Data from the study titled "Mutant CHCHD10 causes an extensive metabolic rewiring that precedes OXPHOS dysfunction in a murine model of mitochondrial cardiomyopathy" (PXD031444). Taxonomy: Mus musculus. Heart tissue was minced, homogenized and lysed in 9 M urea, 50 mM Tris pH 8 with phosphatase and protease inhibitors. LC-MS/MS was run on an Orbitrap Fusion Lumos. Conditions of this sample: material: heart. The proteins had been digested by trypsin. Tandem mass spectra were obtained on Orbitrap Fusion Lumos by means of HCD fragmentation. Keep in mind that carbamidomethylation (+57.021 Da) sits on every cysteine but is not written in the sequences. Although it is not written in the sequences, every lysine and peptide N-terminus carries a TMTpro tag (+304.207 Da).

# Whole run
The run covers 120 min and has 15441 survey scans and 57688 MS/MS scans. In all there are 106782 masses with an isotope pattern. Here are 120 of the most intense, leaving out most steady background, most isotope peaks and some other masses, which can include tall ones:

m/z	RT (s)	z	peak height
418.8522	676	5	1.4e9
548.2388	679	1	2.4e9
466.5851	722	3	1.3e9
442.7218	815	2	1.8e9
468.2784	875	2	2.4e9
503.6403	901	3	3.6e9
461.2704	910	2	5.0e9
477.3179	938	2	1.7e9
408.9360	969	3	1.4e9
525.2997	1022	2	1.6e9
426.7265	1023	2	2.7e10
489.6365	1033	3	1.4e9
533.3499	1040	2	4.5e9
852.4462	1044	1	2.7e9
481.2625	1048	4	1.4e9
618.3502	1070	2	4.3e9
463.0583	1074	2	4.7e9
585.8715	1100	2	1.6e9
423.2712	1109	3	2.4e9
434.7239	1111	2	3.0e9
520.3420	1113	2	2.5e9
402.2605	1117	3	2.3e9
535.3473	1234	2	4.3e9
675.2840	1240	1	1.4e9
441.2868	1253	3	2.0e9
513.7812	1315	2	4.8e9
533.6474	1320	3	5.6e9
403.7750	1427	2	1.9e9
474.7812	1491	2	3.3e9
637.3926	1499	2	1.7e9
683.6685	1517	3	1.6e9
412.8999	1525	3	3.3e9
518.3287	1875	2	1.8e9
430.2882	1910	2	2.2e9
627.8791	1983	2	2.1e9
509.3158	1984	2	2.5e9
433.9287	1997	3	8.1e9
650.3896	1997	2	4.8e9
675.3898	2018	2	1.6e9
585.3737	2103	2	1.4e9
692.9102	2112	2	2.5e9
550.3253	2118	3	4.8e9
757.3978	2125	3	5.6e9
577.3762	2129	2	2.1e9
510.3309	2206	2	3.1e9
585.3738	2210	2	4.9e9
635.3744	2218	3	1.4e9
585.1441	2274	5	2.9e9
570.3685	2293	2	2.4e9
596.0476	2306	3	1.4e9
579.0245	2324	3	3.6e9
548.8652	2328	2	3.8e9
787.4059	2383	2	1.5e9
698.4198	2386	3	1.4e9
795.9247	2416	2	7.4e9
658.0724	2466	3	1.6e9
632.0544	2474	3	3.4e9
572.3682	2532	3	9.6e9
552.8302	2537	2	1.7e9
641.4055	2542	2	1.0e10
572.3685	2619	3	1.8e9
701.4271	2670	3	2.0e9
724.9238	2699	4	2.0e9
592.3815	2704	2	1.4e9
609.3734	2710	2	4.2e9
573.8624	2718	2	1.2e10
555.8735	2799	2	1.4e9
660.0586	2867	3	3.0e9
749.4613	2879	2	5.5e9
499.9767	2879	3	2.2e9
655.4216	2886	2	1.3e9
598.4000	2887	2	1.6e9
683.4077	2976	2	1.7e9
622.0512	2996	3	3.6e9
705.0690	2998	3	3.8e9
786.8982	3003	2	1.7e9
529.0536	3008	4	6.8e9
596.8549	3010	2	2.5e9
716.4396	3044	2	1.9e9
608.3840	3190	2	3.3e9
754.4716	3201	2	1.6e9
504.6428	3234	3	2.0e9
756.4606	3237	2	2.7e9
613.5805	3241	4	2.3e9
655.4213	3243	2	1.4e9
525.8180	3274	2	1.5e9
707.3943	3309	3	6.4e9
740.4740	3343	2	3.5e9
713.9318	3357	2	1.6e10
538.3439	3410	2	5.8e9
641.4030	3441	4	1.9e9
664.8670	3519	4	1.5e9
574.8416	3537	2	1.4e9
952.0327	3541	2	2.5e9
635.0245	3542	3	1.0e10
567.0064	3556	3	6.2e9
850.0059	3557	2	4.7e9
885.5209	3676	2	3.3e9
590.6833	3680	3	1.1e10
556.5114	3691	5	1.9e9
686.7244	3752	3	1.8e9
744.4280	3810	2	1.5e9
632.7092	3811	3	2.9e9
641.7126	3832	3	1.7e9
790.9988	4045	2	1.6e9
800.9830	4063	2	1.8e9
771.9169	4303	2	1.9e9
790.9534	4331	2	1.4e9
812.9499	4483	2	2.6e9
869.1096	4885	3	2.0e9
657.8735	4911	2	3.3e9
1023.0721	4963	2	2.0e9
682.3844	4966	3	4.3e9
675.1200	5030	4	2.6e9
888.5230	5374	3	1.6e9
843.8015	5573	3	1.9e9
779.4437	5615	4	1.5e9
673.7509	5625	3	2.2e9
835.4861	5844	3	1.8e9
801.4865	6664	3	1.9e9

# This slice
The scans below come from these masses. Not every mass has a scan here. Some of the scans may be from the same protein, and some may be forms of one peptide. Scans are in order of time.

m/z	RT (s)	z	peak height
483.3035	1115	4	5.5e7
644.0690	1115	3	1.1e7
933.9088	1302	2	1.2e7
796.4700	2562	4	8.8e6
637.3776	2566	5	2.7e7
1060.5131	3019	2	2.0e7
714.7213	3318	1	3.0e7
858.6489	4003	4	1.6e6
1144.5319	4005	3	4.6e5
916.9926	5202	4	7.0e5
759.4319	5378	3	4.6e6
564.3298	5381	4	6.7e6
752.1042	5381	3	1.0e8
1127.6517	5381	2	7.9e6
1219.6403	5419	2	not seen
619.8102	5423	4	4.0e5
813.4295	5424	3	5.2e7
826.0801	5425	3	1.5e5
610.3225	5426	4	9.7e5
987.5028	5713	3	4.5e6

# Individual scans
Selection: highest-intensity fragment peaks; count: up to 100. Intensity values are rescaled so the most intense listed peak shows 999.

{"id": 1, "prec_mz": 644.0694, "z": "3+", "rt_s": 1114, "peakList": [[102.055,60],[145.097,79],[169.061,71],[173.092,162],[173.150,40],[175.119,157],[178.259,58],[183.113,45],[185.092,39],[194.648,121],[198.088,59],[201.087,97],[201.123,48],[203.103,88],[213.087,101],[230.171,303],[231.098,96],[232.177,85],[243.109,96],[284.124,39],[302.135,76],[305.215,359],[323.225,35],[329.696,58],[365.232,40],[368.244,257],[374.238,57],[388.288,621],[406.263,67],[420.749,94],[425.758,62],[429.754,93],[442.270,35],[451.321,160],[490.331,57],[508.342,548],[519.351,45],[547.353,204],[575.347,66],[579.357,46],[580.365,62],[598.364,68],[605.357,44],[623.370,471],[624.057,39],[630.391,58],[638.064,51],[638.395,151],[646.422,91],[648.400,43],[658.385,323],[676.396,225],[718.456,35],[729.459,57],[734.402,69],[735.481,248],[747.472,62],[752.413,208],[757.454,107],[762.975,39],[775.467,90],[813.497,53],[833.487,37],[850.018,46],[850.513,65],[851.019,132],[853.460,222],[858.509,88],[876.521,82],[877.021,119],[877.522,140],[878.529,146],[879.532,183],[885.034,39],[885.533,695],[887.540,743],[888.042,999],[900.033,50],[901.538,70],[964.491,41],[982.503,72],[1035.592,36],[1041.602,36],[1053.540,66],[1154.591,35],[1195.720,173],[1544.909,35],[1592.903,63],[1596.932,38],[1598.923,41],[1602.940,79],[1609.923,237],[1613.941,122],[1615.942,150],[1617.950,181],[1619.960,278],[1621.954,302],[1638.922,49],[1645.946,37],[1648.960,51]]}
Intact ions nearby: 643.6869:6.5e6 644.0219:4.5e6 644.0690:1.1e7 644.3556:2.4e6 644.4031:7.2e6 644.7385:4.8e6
Best match: TIKEDQKR (confidence 0.90)
Protein: Apoptosis-inducing factor 1, mitochondrial (Aifm1, Q9Z0X1)
Ion assignments: 102.055 = Imm-E, 175.119 = y1, 305.215 = intact tag, 368.244 = y3^2+, 406.263 = b1, 425.758 = y4^2+, 519.351 = b2, 598.364 = b5^2+, 638.064 = parent-18^3+, 638.395 = parent-17^3+, 718.456 = y3-17, 735.481 = y3, 762.975 = y7^2+, 833.487 = y4-17, 850.513 = y4, 1195.720 = b5

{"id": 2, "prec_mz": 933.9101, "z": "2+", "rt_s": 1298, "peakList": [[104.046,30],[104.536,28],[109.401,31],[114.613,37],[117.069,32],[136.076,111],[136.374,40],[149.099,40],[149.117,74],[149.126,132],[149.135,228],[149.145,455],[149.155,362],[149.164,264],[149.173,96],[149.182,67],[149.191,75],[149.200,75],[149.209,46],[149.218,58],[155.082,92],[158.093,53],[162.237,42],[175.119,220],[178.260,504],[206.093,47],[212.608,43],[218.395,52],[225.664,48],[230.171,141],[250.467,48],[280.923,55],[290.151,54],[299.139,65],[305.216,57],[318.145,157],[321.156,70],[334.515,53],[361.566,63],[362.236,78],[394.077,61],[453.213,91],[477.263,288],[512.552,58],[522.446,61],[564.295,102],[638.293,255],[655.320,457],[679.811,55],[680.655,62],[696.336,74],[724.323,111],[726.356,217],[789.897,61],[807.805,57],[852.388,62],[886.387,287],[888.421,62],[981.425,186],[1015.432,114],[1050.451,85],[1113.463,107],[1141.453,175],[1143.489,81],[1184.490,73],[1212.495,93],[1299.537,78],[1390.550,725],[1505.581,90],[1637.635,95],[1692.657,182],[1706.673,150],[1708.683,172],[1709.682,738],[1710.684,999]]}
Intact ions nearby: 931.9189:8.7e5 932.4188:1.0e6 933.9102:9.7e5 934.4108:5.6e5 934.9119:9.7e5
Best match: GDSCQECAPGYYR (confidence 0.99)
Protein: Laminin subunit alpha-5 (Lama5, Q61001)
Ion assignments: 136.076 = Imm-Y, 158.093 = y1-17, 175.119 = y1, 305.216 = intact tag, 318.145 = int. PGY, 321.156 = y2-17, 362.236 = b1, 477.263 = b2, 564.295 = b3, 638.293 = y5-17, 655.320 = y5, 724.323 = b4, 726.356 = y6, 852.388 = b5, 886.387 = y7, 981.425 = b6, 1015.432 = y8, 1113.463 = a7, 1141.453 = b7, 1143.489 = y9, 1212.495 = b8, 1390.550 = y11, 1505.581 = y12

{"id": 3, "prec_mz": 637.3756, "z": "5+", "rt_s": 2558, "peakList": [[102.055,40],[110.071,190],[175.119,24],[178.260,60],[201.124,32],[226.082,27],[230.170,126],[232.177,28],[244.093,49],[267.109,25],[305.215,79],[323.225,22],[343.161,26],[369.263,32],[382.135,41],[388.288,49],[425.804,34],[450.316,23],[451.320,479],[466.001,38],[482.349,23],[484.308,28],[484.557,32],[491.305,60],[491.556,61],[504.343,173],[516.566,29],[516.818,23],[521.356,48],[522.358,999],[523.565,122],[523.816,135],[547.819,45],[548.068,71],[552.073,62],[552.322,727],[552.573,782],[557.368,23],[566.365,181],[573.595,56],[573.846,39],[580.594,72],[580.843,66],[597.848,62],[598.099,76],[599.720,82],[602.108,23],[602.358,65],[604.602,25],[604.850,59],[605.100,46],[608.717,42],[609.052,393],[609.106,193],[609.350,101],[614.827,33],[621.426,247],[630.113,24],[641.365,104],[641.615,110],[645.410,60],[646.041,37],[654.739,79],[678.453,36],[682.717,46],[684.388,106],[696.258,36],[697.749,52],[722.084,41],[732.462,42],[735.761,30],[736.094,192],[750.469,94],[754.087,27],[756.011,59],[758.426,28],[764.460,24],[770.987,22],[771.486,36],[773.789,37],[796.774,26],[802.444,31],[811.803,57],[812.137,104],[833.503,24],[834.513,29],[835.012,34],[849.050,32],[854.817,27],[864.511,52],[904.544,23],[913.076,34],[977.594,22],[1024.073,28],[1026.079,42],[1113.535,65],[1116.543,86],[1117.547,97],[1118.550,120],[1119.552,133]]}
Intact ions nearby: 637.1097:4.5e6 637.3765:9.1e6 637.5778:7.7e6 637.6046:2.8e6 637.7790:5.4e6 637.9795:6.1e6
Best match: KIIKDGEQHEDLNEVAK (confidence 0.99)
Protein: Apoptosis-inducing factor 1, mitochondrial (Aifm1, Q9Z0X1)
Ion assignments: 102.055 = Imm-E, 110.071 = Imm-H, 305.215 = intact tag, 343.161 = int. DLN, 369.263 = b1^2+, 382.135 = int. HED, 425.804 = b2^2+, 451.320 = y1, 466.001 = b4^3+, 482.349 = b3^2+, 504.343 = b5^3+, 522.358 = y2, 566.365 = b7^3+, 609.052 = b8^3+, 621.426 = y3, 654.739 = b9^3+, 697.749 = b10^3+, 732.462 = y4-18, 736.094 = b11^3+, 750.469 = y4, 756.011 = b5^2+, 773.789 = b12^3+, 811.803 = b13^3+, 812.137 = b13^3+ isotope, 849.050 = b7^2+, 854.817 = b14^3+, 864.511 = y5, 913.076 = b8^2+, 977.594 = y6

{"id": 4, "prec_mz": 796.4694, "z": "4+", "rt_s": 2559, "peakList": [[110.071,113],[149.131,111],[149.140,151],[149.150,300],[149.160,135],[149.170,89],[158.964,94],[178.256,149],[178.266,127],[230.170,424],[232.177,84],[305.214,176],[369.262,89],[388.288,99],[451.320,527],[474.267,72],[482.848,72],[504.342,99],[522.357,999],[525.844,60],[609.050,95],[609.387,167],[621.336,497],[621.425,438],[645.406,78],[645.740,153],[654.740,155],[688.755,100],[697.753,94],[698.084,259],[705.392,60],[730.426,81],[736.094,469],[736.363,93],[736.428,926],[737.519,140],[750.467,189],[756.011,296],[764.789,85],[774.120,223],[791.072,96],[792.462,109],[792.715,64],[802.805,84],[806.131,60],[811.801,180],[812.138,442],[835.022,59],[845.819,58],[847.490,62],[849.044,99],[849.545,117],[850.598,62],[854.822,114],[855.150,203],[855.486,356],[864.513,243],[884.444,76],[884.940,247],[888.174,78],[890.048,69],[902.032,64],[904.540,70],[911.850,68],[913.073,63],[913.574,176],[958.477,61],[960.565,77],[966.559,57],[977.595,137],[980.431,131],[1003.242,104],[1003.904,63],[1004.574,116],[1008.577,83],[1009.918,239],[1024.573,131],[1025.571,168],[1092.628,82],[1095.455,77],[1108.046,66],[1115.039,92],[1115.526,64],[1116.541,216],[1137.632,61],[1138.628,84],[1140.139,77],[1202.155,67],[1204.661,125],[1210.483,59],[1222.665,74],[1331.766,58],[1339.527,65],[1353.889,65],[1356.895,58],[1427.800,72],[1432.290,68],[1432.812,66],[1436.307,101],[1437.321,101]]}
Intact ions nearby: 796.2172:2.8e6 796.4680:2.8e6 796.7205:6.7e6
Same neutral mass as scan 3, in a different charge state and at about the same time. Shared peaks include that scan's b13^3+, b14^3+, y1, y2, y3, y4, y5 and y6.
Best match: KIIKDGEQHEDLNEVAK (confidence 0.99)
Protein: Apoptosis-inducing factor 1, mitochondrial (Aifm1, Q9Z0X1)
Ion assignments: 110.071 = Imm-H, 305.214 = intact tag, 369.262 = b1^2+, 451.320 = y1, 504.342 = b5^3+, 522.357 = y2, 609.050 = b8^3+, 609.387 = b8^3+ isotope, 621.425 = y3, 654.740 = b9^3+, 697.753 = b10^3+, 736.094 = b11^3+, 736.428 = b11^3+ isotope, 737.519 = b1, 750.467 = y4, 756.011 = b5^2+, 811.801 = b13^3+, 812.138 = b13^3+ isotope, 847.490 = y5-17, 849.044 = b7^2+, 849.545 = b7^2+ isotope, 850.598 = b2, 854.822 = b14^3+, 855.150 = b14^3+ isotope, 855.486 = b14^3+ 2nd isotope, 864.513 = y5, 913.073 = b8^2+, 960.565 = y6-17, 977.595 = y6, 1092.628 = y7

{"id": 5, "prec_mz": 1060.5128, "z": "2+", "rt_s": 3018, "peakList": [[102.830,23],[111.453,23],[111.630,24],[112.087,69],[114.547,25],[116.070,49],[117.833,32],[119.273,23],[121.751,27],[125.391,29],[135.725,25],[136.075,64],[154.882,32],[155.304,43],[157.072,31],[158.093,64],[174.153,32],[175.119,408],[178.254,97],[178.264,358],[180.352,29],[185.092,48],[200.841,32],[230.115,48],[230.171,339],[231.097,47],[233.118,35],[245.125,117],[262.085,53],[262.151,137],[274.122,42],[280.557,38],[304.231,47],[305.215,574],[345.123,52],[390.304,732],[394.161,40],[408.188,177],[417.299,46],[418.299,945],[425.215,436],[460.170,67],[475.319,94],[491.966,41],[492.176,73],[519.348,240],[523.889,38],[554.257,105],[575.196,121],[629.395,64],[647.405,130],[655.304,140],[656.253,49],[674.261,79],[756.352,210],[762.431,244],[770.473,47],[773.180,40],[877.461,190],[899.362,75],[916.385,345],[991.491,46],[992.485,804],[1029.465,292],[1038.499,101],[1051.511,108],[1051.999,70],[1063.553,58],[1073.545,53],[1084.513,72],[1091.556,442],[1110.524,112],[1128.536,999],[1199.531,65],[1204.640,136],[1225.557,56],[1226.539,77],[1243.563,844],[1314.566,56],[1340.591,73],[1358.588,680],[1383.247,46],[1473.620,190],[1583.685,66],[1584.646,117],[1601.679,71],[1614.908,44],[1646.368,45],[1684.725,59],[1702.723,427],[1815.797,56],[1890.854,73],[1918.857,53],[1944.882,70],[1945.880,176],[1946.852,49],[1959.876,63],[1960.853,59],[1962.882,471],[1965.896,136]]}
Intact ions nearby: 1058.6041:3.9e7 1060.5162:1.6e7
Best match: ITQDDDVICTTEYSR (confidence 0.99)
Protein: Laminin subunit alpha-5 (Lama5, Q61001)
Ion assignments: 112.087 = Imm-R-17, 136.075 = Imm-Y, 158.093 = y1-17, 175.119 = y1, 230.115 = int. TQ, 231.097 = int. TE, 245.125 = y2-17, 262.085 = int. CT, 262.151 = y2, 274.122 = int. IC, 305.215 = intact tag, 390.304 = a1, 394.161 = int. TEY, 408.188 = y3-17, 418.299 = b1, 425.215 = y3, 460.170 = int. TQDD, 492.176 = int. CTTE, 519.348 = b2, 554.257 = y4, 629.395 = b3-18, 647.405 = b3, 655.304 = y5, 756.352 = y6, 762.431 = b4, 877.461 = b5, 899.362 = y7-17, 916.385 = y7, 992.485 = b6, 1029.465 = y8, 1051.511 = parent-18^2+, 1051.999 = parent-17^2+, 1063.553 = a7, 1073.545 = b7-18, 1091.556 = b7, 1110.524 = y9-18, 1128.536 = y9, 1204.640 = b8, 1225.557 = y10-18, 1226.539 = y10-17, 1243.563 = y10, 1340.591 = y11-18, 1358.588 = y11, 1473.620 = y12, 1584.646 = y13-17, 1601.679 = y13, 1684.725 = y14-18, 1702.723 = y14

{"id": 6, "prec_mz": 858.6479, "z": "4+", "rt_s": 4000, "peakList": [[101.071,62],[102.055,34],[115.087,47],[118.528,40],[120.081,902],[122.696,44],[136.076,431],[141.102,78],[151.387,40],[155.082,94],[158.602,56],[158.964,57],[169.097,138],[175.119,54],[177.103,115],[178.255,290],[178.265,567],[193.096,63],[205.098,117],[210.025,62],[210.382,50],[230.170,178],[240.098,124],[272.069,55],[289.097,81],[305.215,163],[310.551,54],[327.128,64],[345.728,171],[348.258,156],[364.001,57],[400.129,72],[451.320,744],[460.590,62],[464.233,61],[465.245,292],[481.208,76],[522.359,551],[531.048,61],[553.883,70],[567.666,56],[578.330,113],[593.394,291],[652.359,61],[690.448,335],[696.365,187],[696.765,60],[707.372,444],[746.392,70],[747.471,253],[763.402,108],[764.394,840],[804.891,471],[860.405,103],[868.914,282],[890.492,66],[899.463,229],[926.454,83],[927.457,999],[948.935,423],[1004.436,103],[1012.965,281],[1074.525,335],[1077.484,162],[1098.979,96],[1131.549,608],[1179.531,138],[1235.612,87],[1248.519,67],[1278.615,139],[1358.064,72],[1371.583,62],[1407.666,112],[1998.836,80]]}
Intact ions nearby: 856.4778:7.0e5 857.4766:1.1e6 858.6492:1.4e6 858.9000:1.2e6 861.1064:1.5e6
Best match: CLEGYFGFEQCQGCRPCACGPAAK (confidence 0.99)
Protein: Laminin subunit alpha-5 (Lama5, Q61001)
Ion assignments: 101.071 = Imm-Q, 102.055 = Imm-E, 120.081 = Imm-F, 136.076 = Imm-Y, 141.102 = int. PA-28, 155.082 = int. GP, 169.097 = int. PA, 177.103 = int. FG-28, 205.098 = int. FG, 289.097 = int. QC, 305.215 = intact tag, 345.728 = y4^2+, 451.320 = y1, 465.245 = b1, 481.208 = int. FGFE, 522.359 = y2, 578.330 = b2, 593.394 = y3, 690.448 = y4, 696.365 = y10^2+, 707.372 = b3, 747.471 = y5, 764.394 = b4, 804.891 = y12^2+, 860.405 = y13-17^2+, 868.914 = y13^2+, 899.463 = a5, 927.457 = b5, 948.935 = y14^2+, 1012.965 = y15^2+, 1074.525 = b6, 1077.484 = y16^2+, 1098.979 = b15^2+, 1131.549 = b7, 1179.531 = y18^2+, 1235.612 = y9, 1278.615 = b8, 1371.583 = b20^2+, 1407.666 = b9

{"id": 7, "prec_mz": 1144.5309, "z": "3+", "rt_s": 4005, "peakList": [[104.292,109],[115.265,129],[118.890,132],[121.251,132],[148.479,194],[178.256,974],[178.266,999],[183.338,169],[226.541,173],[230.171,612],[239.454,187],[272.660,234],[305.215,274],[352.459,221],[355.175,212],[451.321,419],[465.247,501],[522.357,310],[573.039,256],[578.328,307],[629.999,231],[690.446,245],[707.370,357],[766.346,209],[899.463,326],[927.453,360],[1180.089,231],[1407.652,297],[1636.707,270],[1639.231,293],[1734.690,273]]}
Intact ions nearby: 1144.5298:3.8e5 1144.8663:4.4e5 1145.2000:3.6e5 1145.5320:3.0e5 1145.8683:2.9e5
The same neutral mass as scan 6, in a different charge state and at about the same time. Shared peaks include that scan's b1, b2, b3, b5, b9, y1, y2 and y4.
Best match: CLEGYFGFEQCQGCRPCACGPAAK (confidence 0.90)
Protein: Laminin subunit alpha-5 (Lama5, Q61001)
Ion assignments: 305.215 = intact tag, 451.321 = y1, 465.247 = b1, 522.357 = y2, 578.328 = b2, 690.446 = y4, 707.370 = b3, 899.463 = a5, 927.453 = b5, 1407.652 = b9

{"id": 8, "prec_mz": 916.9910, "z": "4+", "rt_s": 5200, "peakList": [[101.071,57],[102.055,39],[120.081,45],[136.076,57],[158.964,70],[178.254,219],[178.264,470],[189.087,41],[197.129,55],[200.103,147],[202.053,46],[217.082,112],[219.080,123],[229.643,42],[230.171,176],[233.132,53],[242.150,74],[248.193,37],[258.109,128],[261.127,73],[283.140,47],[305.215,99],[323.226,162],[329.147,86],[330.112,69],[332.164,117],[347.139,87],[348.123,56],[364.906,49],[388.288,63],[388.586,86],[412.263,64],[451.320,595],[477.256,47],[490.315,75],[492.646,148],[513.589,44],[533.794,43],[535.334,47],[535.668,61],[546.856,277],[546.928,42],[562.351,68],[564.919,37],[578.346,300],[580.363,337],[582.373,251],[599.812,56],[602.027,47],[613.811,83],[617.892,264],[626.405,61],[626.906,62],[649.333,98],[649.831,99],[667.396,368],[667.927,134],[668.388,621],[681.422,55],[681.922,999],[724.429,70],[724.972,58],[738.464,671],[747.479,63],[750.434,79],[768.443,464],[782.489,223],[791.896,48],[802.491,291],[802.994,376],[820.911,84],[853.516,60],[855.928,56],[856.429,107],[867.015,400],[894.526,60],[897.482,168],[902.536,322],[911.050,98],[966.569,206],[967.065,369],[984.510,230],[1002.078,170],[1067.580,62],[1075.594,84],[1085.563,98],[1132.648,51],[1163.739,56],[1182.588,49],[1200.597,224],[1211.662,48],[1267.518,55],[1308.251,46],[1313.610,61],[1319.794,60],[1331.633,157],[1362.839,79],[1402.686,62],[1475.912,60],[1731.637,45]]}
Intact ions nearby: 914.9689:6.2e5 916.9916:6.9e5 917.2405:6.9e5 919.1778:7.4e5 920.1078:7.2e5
Best match: KNQLAAQIQEAQAM[Oxidation]LAMDTSETSEK (confidence 0.99)
Protein: Laminin subunit alpha-5 (Lama5, Q61001)
Ion assignments: 101.071 = Imm-Q, 102.055 = Imm-E, 189.087 = int. TS, 200.103 = int. AQ, 217.082 = int. DT, 219.080 = int. AM[Oxidation], 233.132 = int. M[Oxidation]L-28, 242.150 = int. QL, 258.109 = int. QE, 261.127 = int. M[Oxidation]L, 305.215 = intact tag, 329.147 = int. QEA, 330.112 = int. MDT-18, 332.164 = int. AM[Oxidation]L, 347.139 = int. QAM[Oxidation], 348.123 = int. MDT, 451.320 = y1, 490.315 = b3^2+, 546.856 = b4^2+, 562.351 = y2-18, 580.363 = y2, 582.373 = b5^2+, 617.892 = b6^2+, 667.396 = y3, 681.922 = b7^2+, 738.464 = b8^2+, 750.434 = y4-18, 768.443 = y4, 802.491 = b9^2+, 802.994 = b9^2+ isotope, 867.015 = b10^2+, 897.482 = y5, 902.536 = b11^2+, 966.569 = b12^2+, 967.065 = b12^2+ isotope, 984.510 = y6, 1002.078 = b13^2+, 1075.594 = b14^2+, 1085.563 = y7, 1163.739 = b5, 1182.588 = y8-18, 1200.597 = y8, 1313.610 = y9-18, 1331.633 = y9, 1362.839 = b7, 1402.686 = y10, 1475.912 = b8

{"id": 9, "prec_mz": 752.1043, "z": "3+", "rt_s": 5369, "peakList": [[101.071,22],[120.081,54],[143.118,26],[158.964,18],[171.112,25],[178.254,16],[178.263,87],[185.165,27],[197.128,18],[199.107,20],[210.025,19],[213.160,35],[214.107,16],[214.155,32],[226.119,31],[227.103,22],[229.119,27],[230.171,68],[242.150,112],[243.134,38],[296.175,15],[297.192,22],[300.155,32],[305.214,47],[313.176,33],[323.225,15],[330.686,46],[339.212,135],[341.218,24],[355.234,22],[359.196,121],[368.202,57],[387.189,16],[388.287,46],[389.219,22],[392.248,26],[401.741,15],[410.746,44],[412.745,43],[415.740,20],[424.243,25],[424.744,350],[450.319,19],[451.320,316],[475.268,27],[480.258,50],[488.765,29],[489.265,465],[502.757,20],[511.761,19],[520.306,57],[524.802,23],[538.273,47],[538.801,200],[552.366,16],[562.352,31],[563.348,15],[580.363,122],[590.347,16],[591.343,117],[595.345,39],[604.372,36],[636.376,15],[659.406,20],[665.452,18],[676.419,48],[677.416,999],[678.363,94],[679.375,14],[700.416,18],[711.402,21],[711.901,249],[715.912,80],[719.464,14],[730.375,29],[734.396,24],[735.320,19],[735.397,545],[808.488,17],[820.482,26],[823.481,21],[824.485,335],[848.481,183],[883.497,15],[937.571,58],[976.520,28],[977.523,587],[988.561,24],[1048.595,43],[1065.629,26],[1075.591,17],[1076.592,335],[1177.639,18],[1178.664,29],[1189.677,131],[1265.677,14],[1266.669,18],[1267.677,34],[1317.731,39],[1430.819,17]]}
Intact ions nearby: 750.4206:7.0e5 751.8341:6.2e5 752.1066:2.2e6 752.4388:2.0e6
Best match: SQASGIEVIQLFPEK (confidence 0.99)
Protein: Apoptosis-inducing factor 1, mitochondrial (Aifm1, Q9Z0X1)
Ion assignments: 101.071 = Imm-Q, 120.081 = Imm-F, 143.118 = int. GI-28, 171.112 = int. GI, 185.165 = int. VI-28, 199.107 = int. PE-28, 213.160 = int. VI, 214.155 = int. IQ-28, 227.103 = int. PE, 229.119 = int. EV, 242.150 = int. IQ, 243.134 = int. IE, 300.155 = int. GIE, 305.214 = intact tag, 339.212 = y3^2+, 341.218 = int. VIQ, 355.234 = int. IQL, 387.189 = int. SGIE, 389.219 = int. QLF, 392.248 = b1, 412.745 = y4^2+, 451.320 = y1, 520.306 = b2, 524.802 = y6-17^2+, 562.352 = y2-18, 563.348 = a3, 580.363 = y2, 591.343 = b3, 659.406 = y3-18, 677.416 = y3, 735.397 = b5, 820.482 = a6, 823.481 = y12-18^2+, 824.485 = y4, 848.481 = b6, 937.571 = y5, 977.523 = b7, 1048.595 = y6-17, 1065.629 = y6, 1076.592 = b8, 1189.677 = b9, 1317.731 = b10, 1430.819 = b11

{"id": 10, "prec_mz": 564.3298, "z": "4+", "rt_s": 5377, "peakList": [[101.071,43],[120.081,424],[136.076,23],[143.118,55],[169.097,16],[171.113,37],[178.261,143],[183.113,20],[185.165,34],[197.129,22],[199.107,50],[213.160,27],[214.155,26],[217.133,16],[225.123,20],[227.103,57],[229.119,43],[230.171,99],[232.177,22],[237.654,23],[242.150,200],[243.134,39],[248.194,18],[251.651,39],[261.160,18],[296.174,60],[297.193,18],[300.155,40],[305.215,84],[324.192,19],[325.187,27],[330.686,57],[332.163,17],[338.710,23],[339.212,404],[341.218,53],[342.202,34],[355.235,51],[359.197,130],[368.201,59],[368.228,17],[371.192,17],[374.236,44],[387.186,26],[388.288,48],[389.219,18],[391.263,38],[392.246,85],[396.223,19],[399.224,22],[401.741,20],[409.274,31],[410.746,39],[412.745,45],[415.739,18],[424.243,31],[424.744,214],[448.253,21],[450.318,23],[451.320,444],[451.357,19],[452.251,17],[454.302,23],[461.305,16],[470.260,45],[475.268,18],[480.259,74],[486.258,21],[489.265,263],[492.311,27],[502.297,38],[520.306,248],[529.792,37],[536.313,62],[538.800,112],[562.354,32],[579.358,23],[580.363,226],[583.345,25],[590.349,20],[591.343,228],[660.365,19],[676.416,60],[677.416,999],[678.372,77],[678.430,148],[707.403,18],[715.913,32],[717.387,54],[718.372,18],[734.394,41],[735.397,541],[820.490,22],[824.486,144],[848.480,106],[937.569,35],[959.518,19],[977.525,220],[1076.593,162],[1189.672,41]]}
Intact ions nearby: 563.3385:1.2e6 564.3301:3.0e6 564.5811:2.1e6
Same neutral mass as scan 9, at another charge and at about the same time. Recurring here: that scan's b9, y1, y2, y3, y3^2+, y4, y4^2+ and y5.
Best match: SQASGIEVIQLFPEK (confidence 0.99)
Protein: Apoptosis-inducing factor 1, mitochondrial (Aifm1, Q9Z0X1)
Ion assignments: 101.071 = Imm-Q, 120.081 = Imm-F, 143.118 = int. GI-28, 171.113 = int. GI, 185.165 = int. VI-28, 199.107 = int. PE-28, 213.160 = int. VI, 214.155 = int. IQ-28, 225.123 = int. IE-18, 227.103 = int. PE, 229.119 = int. EV, 242.150 = int. IQ, 243.134 = int. IE, 261.160 = int. LF, 300.155 = int. GIE, 305.215 = intact tag, 324.192 = int. IEV-18, 339.212 = y3^2+, 341.218 = int. VIQ, 342.202 = int. IEV, 355.235 = int. IQL, 387.186 = int. SGIE, 389.219 = int. QLF, 392.246 = b1, 399.224 = int. GIEV, 412.745 = y4^2+, 451.320 = y1, 454.302 = int. VIQL, 470.260 = int. EVIQ, 492.311 = a2, 502.297 = b2-18, 520.306 = b2, 562.354 = y2-18, 580.363 = y2, 591.343 = b3, 660.365 = b4-18, 677.416 = y3, 678.372 = b4, 707.403 = a5, 717.387 = b5-18, 718.372 = b5-17, 735.397 = b5, 820.490 = a6, 824.486 = y4, 848.480 = b6, 937.569 = y5, 959.518 = b7-18, 977.525 = b7, 1076.593 = b8, 1189.672 = b9

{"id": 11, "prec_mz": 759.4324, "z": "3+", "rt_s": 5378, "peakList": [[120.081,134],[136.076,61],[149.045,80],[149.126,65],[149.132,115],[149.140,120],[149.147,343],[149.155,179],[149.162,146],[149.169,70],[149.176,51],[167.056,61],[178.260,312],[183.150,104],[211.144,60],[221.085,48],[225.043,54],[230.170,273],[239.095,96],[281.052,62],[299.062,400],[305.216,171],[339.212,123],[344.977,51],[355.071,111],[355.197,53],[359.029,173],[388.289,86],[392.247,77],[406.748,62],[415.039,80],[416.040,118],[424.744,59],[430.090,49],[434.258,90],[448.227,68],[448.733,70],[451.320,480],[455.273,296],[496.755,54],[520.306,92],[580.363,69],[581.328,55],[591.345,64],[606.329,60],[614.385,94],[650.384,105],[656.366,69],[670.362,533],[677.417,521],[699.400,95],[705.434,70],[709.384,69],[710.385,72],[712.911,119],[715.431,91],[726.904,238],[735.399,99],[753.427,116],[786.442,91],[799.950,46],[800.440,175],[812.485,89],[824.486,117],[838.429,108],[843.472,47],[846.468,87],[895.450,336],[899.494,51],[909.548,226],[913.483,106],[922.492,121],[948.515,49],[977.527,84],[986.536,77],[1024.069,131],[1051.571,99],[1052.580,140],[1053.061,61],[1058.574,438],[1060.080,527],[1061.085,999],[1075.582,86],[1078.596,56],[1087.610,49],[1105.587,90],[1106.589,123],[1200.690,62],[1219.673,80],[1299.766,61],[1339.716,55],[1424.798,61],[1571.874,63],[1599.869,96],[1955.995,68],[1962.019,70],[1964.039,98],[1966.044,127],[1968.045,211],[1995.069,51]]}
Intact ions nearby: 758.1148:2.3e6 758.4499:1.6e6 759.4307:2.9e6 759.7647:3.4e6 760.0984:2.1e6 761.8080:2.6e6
Best match: no confident match

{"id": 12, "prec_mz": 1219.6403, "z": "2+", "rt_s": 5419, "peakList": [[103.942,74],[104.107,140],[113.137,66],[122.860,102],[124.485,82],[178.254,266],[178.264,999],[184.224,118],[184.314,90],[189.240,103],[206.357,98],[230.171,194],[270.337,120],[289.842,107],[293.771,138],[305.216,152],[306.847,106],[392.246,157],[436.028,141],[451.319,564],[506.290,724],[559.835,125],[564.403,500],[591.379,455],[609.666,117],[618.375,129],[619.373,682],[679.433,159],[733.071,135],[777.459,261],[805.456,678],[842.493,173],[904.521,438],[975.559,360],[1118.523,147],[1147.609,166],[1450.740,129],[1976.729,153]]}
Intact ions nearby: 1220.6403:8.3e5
Best match: SNIWVAGDAACFYDIK (confidence 0.99)
Protein: Apoptosis-inducing factor 1, mitochondrial (Aifm1, Q9Z0X1)
Ion assignments: 305.216 = intact tag, 392.246 = b1, 451.319 = y1, 506.290 = b2, 564.403 = y2, 591.379 = a3, 619.373 = b3, 679.433 = y3, 777.459 = a4, 805.456 = b4, 842.493 = y4, 904.521 = b5, 975.559 = b6, 1147.609 = b8

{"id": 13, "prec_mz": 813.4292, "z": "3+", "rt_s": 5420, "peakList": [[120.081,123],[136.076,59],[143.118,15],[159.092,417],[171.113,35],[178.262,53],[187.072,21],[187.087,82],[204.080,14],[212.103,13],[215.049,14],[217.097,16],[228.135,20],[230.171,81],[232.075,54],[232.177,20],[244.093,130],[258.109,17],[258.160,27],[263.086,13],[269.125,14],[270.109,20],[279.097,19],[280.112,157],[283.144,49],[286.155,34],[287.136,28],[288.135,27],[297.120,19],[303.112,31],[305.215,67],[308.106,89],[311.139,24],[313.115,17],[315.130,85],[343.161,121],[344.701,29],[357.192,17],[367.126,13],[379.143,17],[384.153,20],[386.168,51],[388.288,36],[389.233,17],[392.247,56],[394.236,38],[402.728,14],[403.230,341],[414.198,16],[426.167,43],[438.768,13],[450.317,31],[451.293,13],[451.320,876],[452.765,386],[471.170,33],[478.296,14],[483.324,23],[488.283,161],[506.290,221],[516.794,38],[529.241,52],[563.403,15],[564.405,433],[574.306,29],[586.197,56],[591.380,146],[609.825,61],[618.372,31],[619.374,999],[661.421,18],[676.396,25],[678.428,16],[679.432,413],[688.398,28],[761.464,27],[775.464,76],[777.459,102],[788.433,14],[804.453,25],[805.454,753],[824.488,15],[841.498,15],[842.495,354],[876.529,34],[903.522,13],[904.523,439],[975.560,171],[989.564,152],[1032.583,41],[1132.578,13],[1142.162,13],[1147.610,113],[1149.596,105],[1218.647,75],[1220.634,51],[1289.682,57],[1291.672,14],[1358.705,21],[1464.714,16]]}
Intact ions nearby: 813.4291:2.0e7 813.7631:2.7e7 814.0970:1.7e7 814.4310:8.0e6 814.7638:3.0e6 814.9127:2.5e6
The same neutral mass as scan 12, at another charge and at about the same time. Shared peaks include scan 12's b4, b5, b6, b8, y1, y2, y3 and y4.
Best match: SNIWVAGDAACFYDIK (confidence 0.99)
Protein: Apoptosis-inducing factor 1, mitochondrial (Aifm1, Q9Z0X1)
Ion assignments: 120.081 = Imm-F, 136.076 = Imm-Y, 143.118 = int. VA-28, 159.092 = Imm-W, 171.113 = int. VA, 187.072 = int. DA, 204.080 = int. AC-28, 228.135 = int. NI, 232.075 = int. AC, 244.093 = int. AGD, 258.109 = int. DAA, 258.160 = int. WV-28, 279.097 = int. YD, 280.112 = int. CF-28, 283.144 = int. FY-28, 286.155 = int. WV, 303.112 = int. AAC, 305.215 = intact tag, 308.106 = int. CF, 311.139 = int. FY, 315.130 = int. AGDA, 343.161 = int. VAGD, 357.192 = int. WVA, 379.143 = int. ACF, 392.247 = b1, 426.167 = int. FYD, 451.320 = y1, 471.170 = int. CFY, 478.296 = a2, 488.283 = b2-18, 506.290 = b2, 564.405 = y2, 586.197 = int. CFYD, 591.380 = a3, 619.374 = b3, 661.421 = y3-18, 679.432 = y3, 777.459 = a4, 788.433 = b4-17, 805.454 = b4, 824.488 = y4-18, 842.495 = y4, 876.529 = a5, 904.523 = b5, 975.560 = b6, 989.564 = y5, 1032.583 = b7, 1132.578 = y6-17, 1147.610 = b8, 1149.596 = y6, 1218.647 = b9, 1220.634 = y7, 1289.682 = b10, 1291.672 = y8

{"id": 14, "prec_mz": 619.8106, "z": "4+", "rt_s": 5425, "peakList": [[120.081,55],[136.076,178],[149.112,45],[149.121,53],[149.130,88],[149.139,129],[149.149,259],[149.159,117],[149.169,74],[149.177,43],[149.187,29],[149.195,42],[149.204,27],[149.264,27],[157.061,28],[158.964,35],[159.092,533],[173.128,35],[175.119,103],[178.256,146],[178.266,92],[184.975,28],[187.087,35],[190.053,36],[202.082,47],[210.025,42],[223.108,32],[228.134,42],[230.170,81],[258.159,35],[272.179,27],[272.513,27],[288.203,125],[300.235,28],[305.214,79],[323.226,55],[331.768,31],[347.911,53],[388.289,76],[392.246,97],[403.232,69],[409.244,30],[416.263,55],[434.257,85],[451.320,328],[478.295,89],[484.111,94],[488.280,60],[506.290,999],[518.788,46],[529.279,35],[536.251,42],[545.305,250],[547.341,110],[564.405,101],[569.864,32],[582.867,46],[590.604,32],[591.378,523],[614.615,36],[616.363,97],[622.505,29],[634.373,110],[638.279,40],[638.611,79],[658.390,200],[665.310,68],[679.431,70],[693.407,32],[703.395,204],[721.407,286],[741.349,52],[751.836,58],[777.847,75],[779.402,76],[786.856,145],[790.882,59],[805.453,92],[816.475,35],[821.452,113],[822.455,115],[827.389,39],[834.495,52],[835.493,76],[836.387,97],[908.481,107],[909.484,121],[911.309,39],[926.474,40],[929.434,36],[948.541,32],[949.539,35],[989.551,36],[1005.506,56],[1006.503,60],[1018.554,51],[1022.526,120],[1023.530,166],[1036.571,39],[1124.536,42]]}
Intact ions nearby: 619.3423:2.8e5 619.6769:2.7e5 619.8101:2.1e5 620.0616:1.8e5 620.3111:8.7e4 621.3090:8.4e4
Relative to scan 12, the neutral mass is about 37.95 Da heavier. Shared peaks include that scan's b1, b2, b4, y1, y2 and y3.
Best match: SNIWVAGDAACFYDIK with a calcium ion in place of two protons (+37.947 Da) (unlocalised) (confidence 0.90)
Protein: Apoptosis-inducing factor 1, mitochondrial (Aifm1, Q9Z0X1)
Ion assignments: 120.081 = Imm-F, 136.076 = Imm-Y, 159.092 = Imm-W, 228.134 = int. VAG, 305.214 = intact tag, 392.246 = b1, 451.320 = y1, 478.295 = a2, 488.280 = b2-18, 506.290 = b2, 564.405 = y2, 591.378 = a3, 679.431 = y3, 777.847 = y11-18^2+, 786.856 = y11^2+, 805.453 = b4, 827.389 = y12-18^2+, 836.387 = y12^2+, 929.434 = y13^2+

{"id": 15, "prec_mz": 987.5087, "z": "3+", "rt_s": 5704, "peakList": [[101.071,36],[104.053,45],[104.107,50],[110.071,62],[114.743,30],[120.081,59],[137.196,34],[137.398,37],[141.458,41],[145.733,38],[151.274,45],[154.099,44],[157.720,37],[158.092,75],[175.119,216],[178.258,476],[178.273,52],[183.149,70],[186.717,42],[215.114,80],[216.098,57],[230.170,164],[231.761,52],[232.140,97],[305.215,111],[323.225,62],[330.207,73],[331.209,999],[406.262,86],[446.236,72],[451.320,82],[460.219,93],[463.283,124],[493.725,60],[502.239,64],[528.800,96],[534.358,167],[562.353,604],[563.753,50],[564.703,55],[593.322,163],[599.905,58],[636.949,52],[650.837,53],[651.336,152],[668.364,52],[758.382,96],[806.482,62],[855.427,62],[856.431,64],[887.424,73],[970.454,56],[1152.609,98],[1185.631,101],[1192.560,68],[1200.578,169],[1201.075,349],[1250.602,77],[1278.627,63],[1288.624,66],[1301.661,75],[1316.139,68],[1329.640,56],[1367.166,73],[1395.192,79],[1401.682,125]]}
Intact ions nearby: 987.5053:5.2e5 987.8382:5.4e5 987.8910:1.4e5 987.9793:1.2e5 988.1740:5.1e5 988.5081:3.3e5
Best match: TGVPFSQMVFFDDENRNIIDVGR (confidence 0.90)
Protein: Magnesium-dependent phosphatase 1 (Mdp1, Q9D967)
Ion assignments: 101.071 = Imm-Q, 104.053 = Imm-M, 120.081 = Imm-F, 158.092 = y1-17, 175.119 = y1, 215.114 = y2-17, 216.098 = int. SQ, 232.140 = y2, 305.215 = intact tag, 331.209 = y3, 406.262 = b1, 446.236 = y4, 460.219 = int. PFSQ, 463.283 = b2, 528.800 = y9^2+, 534.358 = a3, 562.353 = b3, 593.322 = y10^2+, 650.837 = y11^2+, 806.482 = b5, 855.427 = y14^2+, 1152.609 = b8, 1185.631 = y10

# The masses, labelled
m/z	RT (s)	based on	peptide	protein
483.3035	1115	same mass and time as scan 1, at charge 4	TIKEDQKR	Aifm1
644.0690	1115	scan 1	TIKEDQKR	Aifm1
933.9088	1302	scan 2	GDSCQECAPGYYR	Lama5
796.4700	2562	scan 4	KIIKDGEQHEDLNEVAK	Aifm1
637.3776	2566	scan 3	KIIKDGEQHEDLNEVAK	Aifm1
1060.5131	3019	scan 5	ITQDDDVICTTEYSR	Lama5
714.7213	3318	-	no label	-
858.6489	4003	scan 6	CLEGYFGFEQCQGCRPCACGPAAK	Lama5
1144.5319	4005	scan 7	CLEGYFGFEQCQGCRPCACGPAAK	Lama5
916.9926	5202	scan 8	KNQLAAQIQEAQAM[Oxidation]LAMDTSETSEK	Lama5
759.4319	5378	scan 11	no label	-
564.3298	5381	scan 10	SQASGIEVIQLFPEK	Aifm1
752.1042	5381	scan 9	SQASGIEVIQLFPEK	Aifm1
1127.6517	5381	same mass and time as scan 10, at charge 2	SQASGIEVIQLFPEK	Aifm1
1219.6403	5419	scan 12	SNIWVAGDAACFYDIK	Aifm1
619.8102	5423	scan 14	SNIWVAGDAACFYDIK with a calcium ion in place of two protons (+37.947 Da); the site is not settled	Aifm1
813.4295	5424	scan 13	SNIWVAGDAACFYDIK	Aifm1
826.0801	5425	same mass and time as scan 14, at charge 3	SNIWVAGDAACFYDIK and a calcium ion in place of two protons (+37.947 Da), position not fixed by the fragments	Aifm1
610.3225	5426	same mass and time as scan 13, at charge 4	SNIWVAGDAACFYDIK	Aifm1
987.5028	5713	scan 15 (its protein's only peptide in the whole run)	TGVPFSQMVFFDDENRNIIDVGR	Mdp1 (rests on one peptide)

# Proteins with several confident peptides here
- Scans 1, 3, 4, 9, 10, 12, 13 and 14: 4 peptides of Apoptosis-inducing factor 1, mitochondrial (Aifm1, Q9Z0X1). These scans cover residues 86-93, 322-336, 430-445 and 589-605 of its 612 residues.
- Scans 2, 5, 6, 7 and 8: 4 peptides of Laminin subunit alpha-5 (Lama5, Q61001). These scans cover residues 212-226, 1840-1852, 2056-2079 and 2606-2630 of its 3718 residues.